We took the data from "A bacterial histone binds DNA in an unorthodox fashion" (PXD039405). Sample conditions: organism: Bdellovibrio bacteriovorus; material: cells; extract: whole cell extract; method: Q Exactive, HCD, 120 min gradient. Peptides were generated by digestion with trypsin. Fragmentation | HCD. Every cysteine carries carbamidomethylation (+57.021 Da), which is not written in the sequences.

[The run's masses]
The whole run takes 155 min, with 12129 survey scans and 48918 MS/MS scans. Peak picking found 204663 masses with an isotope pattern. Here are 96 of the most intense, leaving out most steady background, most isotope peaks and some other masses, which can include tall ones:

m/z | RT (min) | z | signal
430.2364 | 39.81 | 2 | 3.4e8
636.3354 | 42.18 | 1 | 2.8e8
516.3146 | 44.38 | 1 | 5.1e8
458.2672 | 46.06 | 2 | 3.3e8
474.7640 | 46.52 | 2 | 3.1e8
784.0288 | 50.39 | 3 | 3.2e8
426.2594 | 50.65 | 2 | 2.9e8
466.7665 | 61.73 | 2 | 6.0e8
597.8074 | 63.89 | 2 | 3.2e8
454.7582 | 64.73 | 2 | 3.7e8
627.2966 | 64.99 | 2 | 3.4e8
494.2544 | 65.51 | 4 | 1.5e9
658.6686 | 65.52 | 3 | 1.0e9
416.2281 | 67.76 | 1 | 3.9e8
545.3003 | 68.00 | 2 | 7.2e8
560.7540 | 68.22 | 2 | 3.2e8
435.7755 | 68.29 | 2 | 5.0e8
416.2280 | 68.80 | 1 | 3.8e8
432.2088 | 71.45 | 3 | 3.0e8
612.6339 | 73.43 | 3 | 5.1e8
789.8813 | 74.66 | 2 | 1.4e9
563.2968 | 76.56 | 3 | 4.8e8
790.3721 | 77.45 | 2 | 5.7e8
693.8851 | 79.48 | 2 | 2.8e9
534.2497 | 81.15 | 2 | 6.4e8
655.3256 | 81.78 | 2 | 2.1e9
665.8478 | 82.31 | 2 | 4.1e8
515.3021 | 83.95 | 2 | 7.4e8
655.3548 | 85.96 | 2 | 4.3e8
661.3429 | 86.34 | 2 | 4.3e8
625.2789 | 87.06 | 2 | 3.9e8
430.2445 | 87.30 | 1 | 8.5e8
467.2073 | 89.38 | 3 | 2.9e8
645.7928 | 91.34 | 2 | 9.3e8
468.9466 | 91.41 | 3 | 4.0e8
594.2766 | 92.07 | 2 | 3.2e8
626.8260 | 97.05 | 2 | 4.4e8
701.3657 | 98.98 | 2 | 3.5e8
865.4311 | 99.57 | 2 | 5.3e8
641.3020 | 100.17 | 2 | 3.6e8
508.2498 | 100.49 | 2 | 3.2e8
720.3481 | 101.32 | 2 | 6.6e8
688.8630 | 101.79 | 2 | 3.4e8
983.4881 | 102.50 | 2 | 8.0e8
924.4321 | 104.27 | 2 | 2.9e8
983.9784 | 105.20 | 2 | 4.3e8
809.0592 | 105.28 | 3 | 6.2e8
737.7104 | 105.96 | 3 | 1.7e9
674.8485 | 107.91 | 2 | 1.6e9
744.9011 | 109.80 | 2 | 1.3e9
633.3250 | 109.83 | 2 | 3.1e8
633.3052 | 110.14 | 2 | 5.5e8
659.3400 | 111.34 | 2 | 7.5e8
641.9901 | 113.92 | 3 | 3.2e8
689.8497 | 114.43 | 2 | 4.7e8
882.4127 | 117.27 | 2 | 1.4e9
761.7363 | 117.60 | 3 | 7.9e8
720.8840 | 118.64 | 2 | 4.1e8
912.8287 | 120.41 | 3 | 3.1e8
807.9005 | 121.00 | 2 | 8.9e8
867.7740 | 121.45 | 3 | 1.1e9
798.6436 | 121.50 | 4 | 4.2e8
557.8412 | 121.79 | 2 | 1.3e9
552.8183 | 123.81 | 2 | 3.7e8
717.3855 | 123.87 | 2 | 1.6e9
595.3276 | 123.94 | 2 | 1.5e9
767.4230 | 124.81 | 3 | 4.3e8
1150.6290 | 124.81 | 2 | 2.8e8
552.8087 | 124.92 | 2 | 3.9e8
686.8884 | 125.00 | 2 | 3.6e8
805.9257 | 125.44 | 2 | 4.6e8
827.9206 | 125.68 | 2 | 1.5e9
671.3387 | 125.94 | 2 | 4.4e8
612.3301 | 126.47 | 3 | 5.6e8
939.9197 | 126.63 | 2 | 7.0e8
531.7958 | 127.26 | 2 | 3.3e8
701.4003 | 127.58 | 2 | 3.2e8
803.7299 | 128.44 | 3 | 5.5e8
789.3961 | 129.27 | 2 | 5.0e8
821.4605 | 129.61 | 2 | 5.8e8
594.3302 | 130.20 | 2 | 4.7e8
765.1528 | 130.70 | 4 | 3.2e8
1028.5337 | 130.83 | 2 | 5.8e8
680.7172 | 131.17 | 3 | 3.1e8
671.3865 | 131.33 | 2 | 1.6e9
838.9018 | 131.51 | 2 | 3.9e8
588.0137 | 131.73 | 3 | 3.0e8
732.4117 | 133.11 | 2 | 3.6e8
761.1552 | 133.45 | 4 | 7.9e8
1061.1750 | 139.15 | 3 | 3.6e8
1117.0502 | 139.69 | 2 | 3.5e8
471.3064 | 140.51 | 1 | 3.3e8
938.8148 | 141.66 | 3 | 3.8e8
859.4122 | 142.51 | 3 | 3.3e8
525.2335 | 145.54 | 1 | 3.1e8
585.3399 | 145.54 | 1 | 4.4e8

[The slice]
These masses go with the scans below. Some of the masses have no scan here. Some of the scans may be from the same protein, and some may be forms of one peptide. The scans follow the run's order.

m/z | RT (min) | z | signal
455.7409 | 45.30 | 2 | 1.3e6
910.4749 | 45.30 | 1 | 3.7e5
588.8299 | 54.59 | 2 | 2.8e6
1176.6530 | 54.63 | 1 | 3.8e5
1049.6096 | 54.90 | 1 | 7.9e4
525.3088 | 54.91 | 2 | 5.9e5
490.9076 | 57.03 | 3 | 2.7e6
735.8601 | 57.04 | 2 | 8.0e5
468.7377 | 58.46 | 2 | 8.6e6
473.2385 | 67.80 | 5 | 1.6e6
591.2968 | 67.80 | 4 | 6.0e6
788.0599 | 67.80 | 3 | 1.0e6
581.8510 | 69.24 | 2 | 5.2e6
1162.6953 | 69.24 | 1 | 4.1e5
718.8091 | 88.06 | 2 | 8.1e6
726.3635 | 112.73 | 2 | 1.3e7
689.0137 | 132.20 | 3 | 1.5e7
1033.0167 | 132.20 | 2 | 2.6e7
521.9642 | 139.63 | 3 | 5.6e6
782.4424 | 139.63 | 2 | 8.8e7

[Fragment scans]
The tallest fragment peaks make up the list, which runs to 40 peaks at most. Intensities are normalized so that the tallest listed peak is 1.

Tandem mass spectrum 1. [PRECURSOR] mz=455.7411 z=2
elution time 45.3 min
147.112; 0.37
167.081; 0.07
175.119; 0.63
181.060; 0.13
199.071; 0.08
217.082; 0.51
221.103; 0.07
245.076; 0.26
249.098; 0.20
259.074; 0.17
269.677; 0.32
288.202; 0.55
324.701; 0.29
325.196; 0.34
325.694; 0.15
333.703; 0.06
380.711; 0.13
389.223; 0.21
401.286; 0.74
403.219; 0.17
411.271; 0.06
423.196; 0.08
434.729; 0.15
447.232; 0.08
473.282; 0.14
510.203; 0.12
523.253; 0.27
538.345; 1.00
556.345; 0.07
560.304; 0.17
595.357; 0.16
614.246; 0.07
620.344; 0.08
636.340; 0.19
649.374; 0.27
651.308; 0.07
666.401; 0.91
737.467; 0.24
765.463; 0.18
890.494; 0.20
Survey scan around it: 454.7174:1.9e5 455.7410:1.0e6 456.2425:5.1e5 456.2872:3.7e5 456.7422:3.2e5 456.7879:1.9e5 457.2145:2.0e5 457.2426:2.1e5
Top candidate: DEQHLLR, probability 99%
From: Dephospho-CoA kinase (coaE, Q6MIK8)
Peak annotations: 175.119 [y1+] | 217.082 [a2+] | 245.076 [b2+] | 269.677 [y4++] | 288.202 [y2+] | 325.196 [y5-NH3++] | 333.703 [y5++] | 389.223 [y6-H2O++] | 401.286 [y3+] | 447.232 [parent-NH3++] | 538.345 [y4+] | 649.374 [y5-NH3+] | 666.401 [y5+]

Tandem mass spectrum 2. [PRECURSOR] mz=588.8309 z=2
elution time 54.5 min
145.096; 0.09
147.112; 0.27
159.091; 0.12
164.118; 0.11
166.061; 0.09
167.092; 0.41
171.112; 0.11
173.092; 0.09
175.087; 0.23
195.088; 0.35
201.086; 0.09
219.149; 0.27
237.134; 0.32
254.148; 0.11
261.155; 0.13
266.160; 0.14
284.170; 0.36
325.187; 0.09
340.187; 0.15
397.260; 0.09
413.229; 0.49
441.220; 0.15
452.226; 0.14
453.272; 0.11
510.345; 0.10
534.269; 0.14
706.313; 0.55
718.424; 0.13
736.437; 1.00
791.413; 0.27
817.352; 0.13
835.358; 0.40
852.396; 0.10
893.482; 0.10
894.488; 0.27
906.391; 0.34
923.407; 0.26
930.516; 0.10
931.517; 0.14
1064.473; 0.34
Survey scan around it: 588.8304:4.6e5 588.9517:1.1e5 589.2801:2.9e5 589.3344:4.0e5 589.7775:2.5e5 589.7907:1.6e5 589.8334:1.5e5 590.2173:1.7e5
Top candidate: VFGHPELLHK, probability 99%
From: Dephospho-CoA kinase (coaE, Q6MIK8)
Peak annotations: 147.112 [y1+] | 219.149 [a2+] | 266.160 [y2-H2O+] | 284.170 [y2+] | 340.187 [int PEL] | 397.260 [y3+] | 413.229 [a4+] | 441.220 [b4+] | 453.272 [int PELL] | 510.345 [y4+] | 718.424 [y6-H2O+] | 736.437 [y6+] | 893.482 [b8+] | 930.516 [y8+]

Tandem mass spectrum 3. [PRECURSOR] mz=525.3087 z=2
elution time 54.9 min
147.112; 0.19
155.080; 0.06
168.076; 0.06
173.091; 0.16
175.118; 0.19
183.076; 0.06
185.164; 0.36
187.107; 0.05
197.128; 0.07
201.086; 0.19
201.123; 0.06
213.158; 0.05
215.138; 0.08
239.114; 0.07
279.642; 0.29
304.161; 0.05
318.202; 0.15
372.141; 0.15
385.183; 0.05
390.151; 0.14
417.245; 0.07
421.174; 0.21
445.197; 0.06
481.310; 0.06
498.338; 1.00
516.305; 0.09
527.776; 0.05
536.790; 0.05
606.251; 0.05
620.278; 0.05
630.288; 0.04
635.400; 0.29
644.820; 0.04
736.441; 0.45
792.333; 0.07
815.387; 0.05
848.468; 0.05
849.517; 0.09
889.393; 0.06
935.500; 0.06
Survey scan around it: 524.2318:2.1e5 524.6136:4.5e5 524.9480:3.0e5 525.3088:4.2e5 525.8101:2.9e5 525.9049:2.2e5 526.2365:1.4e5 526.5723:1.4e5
Top candidate: EAITHPLIR, probability 99%
From: Dephospho-CoA kinase (coaE, Q6MIK8)
Peak annotations: 173.091 [a2+] | 175.118 [y1+] | 183.076 [b2-H2O+] | 197.128 [int IT-H2O] | 201.086 [b2+] | 215.138 [int IT] | 239.114 [int TH] | 318.202 [y5++] | 481.310 [y4-NH3+] | 498.338 [y4+] | 516.305 [parent-H2O++] | 635.400 [y5+] | 736.441 [y6+] | 849.517 [y7+]

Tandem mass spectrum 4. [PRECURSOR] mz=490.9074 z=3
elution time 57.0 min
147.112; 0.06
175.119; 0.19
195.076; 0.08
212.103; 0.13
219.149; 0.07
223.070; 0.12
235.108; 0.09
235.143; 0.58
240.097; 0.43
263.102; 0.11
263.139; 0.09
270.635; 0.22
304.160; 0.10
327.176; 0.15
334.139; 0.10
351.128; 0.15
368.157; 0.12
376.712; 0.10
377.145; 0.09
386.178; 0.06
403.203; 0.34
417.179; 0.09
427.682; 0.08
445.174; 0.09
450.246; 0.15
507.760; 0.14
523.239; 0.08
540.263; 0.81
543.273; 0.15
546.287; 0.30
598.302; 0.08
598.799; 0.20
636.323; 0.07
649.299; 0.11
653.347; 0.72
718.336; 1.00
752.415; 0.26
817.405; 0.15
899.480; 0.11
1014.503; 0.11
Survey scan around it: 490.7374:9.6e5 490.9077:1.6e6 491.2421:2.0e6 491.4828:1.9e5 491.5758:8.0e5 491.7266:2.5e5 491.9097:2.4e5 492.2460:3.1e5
Top candidate: EQQADFVLHNNR, probability 99%
From: Dephospho-CoA kinase (coaE, Q6MIK8)
Peak annotations: 175.119 [y1+] | 235.108 [int DF-CO] | 240.097 [b2-H2O+] | 263.102 [int DF] | 270.635 [y4++] | 327.176 [y5++] | 334.139 [int ADF] | 368.157 [b3-H2O+] | 376.712 [y6++] | 386.178 [y3-NH3+] | 403.203 [y3+] | 450.246 [y7++] | 507.760 [y8++] | 523.239 [y4-NH3+] | 540.263 [y4+] | 543.273 [y9++] | 598.302 [y10-H2O++] | 598.799 [y10-NH3++] | 636.323 [y5-NH3+] | 653.347 [y5+] | 752.415 [y6+] | 899.480 [y7+] | 1014.503 [y8+]

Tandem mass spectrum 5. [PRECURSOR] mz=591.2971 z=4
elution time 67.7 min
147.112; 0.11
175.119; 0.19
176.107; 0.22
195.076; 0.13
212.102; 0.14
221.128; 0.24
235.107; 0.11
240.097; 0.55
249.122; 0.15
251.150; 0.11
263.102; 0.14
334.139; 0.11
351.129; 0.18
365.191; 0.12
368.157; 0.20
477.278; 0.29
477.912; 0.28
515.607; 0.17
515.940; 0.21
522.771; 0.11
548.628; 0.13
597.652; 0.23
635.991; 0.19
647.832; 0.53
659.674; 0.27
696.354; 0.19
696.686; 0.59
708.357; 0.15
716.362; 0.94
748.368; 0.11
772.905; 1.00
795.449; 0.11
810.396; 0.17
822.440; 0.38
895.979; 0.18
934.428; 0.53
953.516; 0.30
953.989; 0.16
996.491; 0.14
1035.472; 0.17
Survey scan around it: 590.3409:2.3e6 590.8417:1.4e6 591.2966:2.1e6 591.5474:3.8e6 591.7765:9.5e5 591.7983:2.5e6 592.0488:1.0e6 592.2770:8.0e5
Relative to scan 4, this peptide measures about 891.46 Da heavier. Shared peaks include that scan's y1+. Moved by the same mass, divided by the ion's charge: scan 4's y4++ to 716.362 (y11++ here), y5++ to 772.905 (y12++ here), y6++ to 822.440 (y13++ here), y7++ to 895.979 (y14++ here).
Top candidate: EQQADFVLHNNRDEQHLLR, probability 99%
From: Dephospho-CoA kinase (coaE, Q6MIK8)
Peak annotations: 175.119 [y1+] | 235.107 [int DF-CO] | 240.097 [b2-H2O+] | 251.150 [int LH] | 263.102 [int DF] | 334.139 [int ADF] | 365.191 [int LHN] | 368.157 [b3-H2O+] | 477.912 [y11+++] | 515.607 [y12+++] | 515.940 [y12+++ isotope] | 548.628 [y13+++] | 597.652 [y14+++] | 635.991 [y15+++] | 647.832 [y10++] | 659.674 [y16+++] | 716.362 [y11++] | 772.905 [y12++] | 795.449 [y6+] | 822.440 [y13++] | 895.979 [y14++]

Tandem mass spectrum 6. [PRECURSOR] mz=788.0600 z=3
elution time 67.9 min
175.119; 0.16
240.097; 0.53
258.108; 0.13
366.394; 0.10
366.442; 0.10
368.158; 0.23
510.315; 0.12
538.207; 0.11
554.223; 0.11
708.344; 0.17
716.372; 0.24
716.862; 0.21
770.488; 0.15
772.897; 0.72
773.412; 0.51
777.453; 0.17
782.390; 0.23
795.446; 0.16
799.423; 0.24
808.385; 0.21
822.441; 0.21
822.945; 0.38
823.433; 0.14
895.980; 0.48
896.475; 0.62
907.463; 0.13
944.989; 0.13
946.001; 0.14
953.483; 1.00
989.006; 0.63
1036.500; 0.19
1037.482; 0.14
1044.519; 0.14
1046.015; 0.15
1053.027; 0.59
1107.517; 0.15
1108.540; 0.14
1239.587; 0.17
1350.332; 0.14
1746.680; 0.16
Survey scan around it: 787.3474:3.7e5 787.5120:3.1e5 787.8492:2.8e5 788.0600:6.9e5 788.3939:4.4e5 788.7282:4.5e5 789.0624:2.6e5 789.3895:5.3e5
The same neutral mass as scan 5, at another charge and at about the same time. The peaks in common include that scan's y1+, y6+, y11++, y12++, y13++ and y14++.
Top candidate: EQQADFVLHNNRDEQHLLR, probability 99%
From: Dephospho-CoA kinase (coaE, Q6MIK8)
Peak annotations: 175.119 [y1+] | 240.097 [b2-H2O+] | 258.108 [b2+] | 368.158 [b3-H2O+] | 554.223 [b5-H2O+] | 716.372 [y11++] | 772.897 [y12++] | 782.390 [parent-NH3+++] | 795.446 [y6+] | 822.441 [y13++] | 822.945 [y13++ isotope] | 895.980 [y14++] | 896.475 [y14++ isotope] | 944.989 [y15-NH3++] | 953.483 [y15++] | 989.006 [y16++] | 1044.519 [y17-NH3++] | 1053.027 [y17++] | 1108.540 [y18-NH3++]

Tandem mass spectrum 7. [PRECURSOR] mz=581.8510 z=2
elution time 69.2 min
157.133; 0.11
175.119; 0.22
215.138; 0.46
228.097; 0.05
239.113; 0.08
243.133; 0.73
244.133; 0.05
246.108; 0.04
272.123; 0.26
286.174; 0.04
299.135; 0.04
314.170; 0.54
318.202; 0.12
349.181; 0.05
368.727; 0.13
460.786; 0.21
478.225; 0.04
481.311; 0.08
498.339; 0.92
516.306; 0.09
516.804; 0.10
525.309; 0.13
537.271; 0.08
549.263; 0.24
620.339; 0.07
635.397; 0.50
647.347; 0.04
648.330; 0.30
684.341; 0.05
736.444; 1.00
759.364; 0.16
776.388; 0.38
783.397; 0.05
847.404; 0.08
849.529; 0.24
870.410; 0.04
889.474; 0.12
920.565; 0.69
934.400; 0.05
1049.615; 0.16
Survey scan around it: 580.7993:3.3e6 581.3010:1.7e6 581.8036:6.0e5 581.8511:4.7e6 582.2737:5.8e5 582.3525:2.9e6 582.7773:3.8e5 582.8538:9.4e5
Against scan 3, the neutral mass is about 113.08 Da heavier. Recurring here: that scan's y1+, y4+, y5+, y5++, y6+ and y7+. Shifted by that mass: that scan's b2+ to 314.170 (b3+ here).
Top candidate: LEAITHPLIR, probability 99%
From: Dephospho-CoA kinase (coaE, Q6MIK8)
Peak annotations: 175.119 [y1+] | 215.138 [a2+] | 239.113 [int TH] | 243.133 [b2+] | 286.174 [a3+] | 314.170 [b3+] | 318.202 [y5++] | 368.727 [y6++] | 460.786 [y8++] | 481.311 [y4-NH3+] | 498.339 [y4+] | 516.306 [y9-H2O++] | 516.804 [y9-H2O++ isotope] | 525.309 [y9++] | 635.397 [y5+] | 647.347 [b6-H2O+] | 736.444 [y6+] | 849.529 [y7+] | 920.565 [y8+] | 1049.615 [y9+]
Probably mixed in: GDVIQVAESSR/2 at m/z 580.80, with 272.123 [b3+] | 349.181 [y3+] | 478.225 [y4+] | 549.263 [y5+] | 648.330 [y6+] | 776.388 [y7+] | 889.474 [y8+]

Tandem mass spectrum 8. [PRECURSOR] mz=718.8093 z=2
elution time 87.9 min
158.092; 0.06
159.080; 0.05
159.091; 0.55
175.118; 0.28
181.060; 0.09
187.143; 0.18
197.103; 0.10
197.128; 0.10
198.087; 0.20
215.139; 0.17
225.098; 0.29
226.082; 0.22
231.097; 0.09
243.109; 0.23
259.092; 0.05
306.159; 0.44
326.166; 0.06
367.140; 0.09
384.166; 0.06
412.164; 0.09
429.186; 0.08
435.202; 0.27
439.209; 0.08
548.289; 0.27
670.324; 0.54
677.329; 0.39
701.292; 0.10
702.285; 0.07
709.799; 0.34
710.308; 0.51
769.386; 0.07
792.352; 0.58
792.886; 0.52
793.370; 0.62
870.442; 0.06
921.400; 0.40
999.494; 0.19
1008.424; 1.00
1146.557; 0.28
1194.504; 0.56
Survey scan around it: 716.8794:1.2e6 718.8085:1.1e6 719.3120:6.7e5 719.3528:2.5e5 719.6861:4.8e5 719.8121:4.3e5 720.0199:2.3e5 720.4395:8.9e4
Top candidate: QNWSEDEIEMR, probability 99%
From: Dephospho-CoA kinase (coaE, Q6MIK8)
Peak annotations: 158.092 [y1-NH3+] | 159.091 [imm. W] | 175.118 [y1+] | 225.098 [b2-H2O+] | 226.082 [b2-NH3+] | 243.109 [b2+] | 306.159 [y2+] | 412.164 [b3-NH3+] | 429.186 [b3+] | 435.202 [y3+] | 548.289 [y4+] | 677.329 [y5+] | 709.799 [parent-H2O++] | 792.352 [y6+] | 921.400 [y7+] | 1008.424 [y8+] | 1194.504 [y9+]

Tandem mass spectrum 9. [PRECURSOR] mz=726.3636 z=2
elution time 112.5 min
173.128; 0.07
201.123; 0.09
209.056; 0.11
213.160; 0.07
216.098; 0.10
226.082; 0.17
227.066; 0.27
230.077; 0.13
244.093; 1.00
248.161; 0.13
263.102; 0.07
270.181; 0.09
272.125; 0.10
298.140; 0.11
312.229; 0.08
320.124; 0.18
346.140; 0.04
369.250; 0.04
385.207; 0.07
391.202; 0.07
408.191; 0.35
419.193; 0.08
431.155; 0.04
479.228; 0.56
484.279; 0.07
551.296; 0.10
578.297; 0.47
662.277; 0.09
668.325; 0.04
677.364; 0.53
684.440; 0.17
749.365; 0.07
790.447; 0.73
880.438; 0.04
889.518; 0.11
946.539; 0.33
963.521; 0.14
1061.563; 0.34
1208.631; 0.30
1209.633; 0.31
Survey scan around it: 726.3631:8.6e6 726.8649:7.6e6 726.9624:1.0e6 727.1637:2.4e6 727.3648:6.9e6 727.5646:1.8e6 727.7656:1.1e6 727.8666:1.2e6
Top candidate: DQFDGVIVVACTK, probability 99%
From: Dephospho-CoA kinase (coaE, Q6MIK8)
Peak annotations: 213.160 [int VI] | 216.098 [a2+] | 226.082 [b2-H2O+] | 227.066 [b2-NH3+] | 244.093 [b2+] | 248.161 [y2+] | 263.102 [int FD] | 270.181 [int GVI] | 272.125 [int DGV] | 312.229 [int VIV] | 320.124 [int FDG] | 369.250 [int GVIV] | 385.207 [int DGVI] | 408.191 [y3+] | 419.193 [int FDGV] | 479.228 [y4+] | 578.297 [y5+] | 662.277 [b6+] | 677.364 [y6+] | 790.447 [y7+] | 889.518 [y8+] | 946.539 [y9+] | 1061.563 [y10+] | 1208.631 [y11+] | 1209.633 [y11+ isotope]

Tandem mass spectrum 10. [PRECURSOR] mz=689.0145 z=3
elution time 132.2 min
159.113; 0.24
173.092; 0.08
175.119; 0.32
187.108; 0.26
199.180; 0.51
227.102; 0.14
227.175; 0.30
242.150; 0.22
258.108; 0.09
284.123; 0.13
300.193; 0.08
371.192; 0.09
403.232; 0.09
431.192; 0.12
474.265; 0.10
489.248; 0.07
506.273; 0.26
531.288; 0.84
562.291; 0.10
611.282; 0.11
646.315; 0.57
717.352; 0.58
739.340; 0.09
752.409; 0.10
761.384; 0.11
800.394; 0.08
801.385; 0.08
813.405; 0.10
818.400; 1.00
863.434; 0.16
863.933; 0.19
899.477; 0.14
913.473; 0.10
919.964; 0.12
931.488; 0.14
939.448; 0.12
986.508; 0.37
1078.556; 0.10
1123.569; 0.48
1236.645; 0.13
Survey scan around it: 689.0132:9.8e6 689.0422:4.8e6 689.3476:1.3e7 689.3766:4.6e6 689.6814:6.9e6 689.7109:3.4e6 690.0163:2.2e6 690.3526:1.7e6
Top candidate: SVIQEFGPEFLTADGALDR, probability 99%
From: Dephospho-CoA kinase (coaE, Q6MIK8)
Peak annotations: 159.113 [a2+] | 173.092 [int TA] | 175.119 [y1+] | 187.108 [b2+] | 227.102 [int PE] | 242.150 [int IQ] | 258.108 [int QE] | 284.123 [int GPE] | 300.193 [b3+] | 371.192 [int IQE] | 403.232 [y3+] | 431.192 [int EFGP] | 474.265 [y4+] | 531.288 [y5+] | 646.315 [y6+] | 717.352 [y7+] | 761.384 [b7+] | 800.394 [y8-H2O+] | 818.400 [y8+] | 913.473 [y9-H2O+] | 931.488 [y9+] | 1078.556 [y10+]
Probably mixed in: ILLTSSDVIHSFFVPSFR/3 at m/z 689.04, with 227.175 [b2+] | 506.273 [y4+] | 752.409 [y6+] | 899.477 [y7+] | 986.508 [y8+] | 1123.569 [y9+] | 1236.645 [y10+]

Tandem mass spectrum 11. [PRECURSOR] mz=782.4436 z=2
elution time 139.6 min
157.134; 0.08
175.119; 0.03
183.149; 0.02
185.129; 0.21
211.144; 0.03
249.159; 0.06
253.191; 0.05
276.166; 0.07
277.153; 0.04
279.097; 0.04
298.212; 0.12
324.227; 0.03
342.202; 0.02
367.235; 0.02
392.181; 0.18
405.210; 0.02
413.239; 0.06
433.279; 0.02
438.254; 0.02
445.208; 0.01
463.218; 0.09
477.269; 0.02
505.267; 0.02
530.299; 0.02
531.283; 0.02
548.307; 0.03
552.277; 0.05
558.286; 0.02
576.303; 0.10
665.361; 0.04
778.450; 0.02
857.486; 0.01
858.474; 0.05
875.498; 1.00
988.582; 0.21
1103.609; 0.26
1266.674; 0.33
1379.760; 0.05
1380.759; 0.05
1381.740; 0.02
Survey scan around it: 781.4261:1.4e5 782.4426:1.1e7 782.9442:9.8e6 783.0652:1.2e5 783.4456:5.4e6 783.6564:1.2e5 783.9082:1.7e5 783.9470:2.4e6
Top candidate: LAIYDIPLLFETR, probability 99%
From: Dephospho-CoA kinase (coaE, Q6MIK8)
Peak annotations: 157.134 [a2+] | 175.119 [y1+] | 183.149 [int IP-CO] | 185.129 [b2+] | 211.144 [int IP] | 249.159 [int IY-CO] | 276.166 [y2+] | 277.153 [int IY] | 279.097 [int YD] | 298.212 [b3+] | 324.227 [int IPL] | 392.181 [int IYD] | 405.210 [y3+] | 438.254 [y7++] | 463.218 [int AIYD] | 505.267 [int IYDI] | 548.307 [a5+] | 552.277 [y4+] | 576.303 [b5+] | 665.361 [y5+] | 778.450 [y6+] | 857.486 [y7-H2O+] | 858.474 [y7-NH3+] | 875.498 [y7+] | 988.582 [y8+] | 1103.609 [y9+] | 1266.674 [y10+] | 1379.760 [y11+] | 1380.759 [y11+ isotope]

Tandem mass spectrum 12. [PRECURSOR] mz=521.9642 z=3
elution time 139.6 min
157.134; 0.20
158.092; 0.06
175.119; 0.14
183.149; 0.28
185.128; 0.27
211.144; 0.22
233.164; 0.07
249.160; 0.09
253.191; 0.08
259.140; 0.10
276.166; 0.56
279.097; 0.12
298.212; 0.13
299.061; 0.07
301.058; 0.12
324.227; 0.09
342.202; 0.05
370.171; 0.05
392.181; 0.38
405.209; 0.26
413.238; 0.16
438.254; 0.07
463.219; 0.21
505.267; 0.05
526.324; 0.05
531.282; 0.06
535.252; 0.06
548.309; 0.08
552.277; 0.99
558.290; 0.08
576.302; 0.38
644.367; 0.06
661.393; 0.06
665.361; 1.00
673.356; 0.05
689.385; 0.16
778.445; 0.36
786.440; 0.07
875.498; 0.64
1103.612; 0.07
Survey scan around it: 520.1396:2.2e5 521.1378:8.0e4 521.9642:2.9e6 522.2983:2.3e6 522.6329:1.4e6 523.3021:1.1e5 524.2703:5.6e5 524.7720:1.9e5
Same neutral mass as scan 11, in a different charge state and at about the same time. The peaks in common include scan 11's y2+, y3+, y4+, y5+, y6+, y7+, y7++ and y9+.
Top candidate: LAIYDIPLLFETR, probability 99%
From: Dephospho-CoA kinase (coaE, Q6MIK8)
Peak annotations: 157.134 [a2+] | 158.092 [y1-NH3+] | 175.119 [y1+] | 183.149 [int IP-CO] | 185.128 [b2+] | 211.144 [int IP] | 259.140 [y2-NH3+] | 276.166 [y2+] | 279.097 [int YD] | 298.212 [b3+] | 324.227 [int IPL] | 392.181 [int IYD] | 405.209 [y3+] | 438.254 [y7++] | 463.219 [int AIYD] | 505.267 [int IYDI] | 535.252 [y4-NH3+] | 548.309 [a5+] | 552.277 [y4+] | 558.290 [b5-H2O+] | 576.302 [b5+] | 661.393 [a6+] | 665.361 [y5+] | 689.385 [b6+] | 778.445 [y6+] | 786.440 [b7+] | 875.498 [y7+] | 1103.612 [y9+]

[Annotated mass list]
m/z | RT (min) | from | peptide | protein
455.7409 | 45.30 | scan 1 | DEQHLLR | coaE
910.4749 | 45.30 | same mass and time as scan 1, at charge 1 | DEQHLLR | coaE
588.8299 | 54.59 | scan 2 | VFGHPELLHK | coaE
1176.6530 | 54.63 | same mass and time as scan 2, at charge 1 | VFGHPELLHK | coaE
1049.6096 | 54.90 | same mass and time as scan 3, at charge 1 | EAITHPLIR | coaE
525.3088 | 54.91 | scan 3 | EAITHPLIR | coaE
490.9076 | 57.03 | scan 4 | EQQADFVLHNNR | coaE
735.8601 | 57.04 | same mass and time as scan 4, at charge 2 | EQQADFVLHNNR | coaE
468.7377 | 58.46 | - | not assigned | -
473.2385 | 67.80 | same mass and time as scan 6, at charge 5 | EQQADFVLHNNRDEQHLLR | coaE
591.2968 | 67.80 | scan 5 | EQQADFVLHNNRDEQHLLR | coaE
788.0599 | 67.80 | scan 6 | EQQADFVLHNNRDEQHLLR | coaE
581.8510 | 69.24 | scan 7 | LEAITHPLIR | coaE
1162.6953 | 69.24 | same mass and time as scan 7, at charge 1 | LEAITHPLIR | coaE
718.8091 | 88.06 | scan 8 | QNWSEDEIEMR | coaE
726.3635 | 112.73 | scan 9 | DQFDGVIVVACTK | coaE
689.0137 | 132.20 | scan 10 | SVIQEFGPEFLTADGALDR | coaE
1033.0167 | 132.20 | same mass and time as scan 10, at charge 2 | SVIQEFGPEFLTADGALDR | coaE
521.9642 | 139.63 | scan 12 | LAIYDIPLLFETR | coaE
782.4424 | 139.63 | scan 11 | LAIYDIPLLFETR | coaE

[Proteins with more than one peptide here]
- Scans 1, 2, 3, 4, 5, 6, 7, 8, 9, 10, 11 and 12: 10 peptides of Dephospho-CoA kinase (coaE, Q6MIK8). These scans cover residues 48-66, 73-92, 109-121, 124-136, 146-156 and 167-185 of its 201 residues.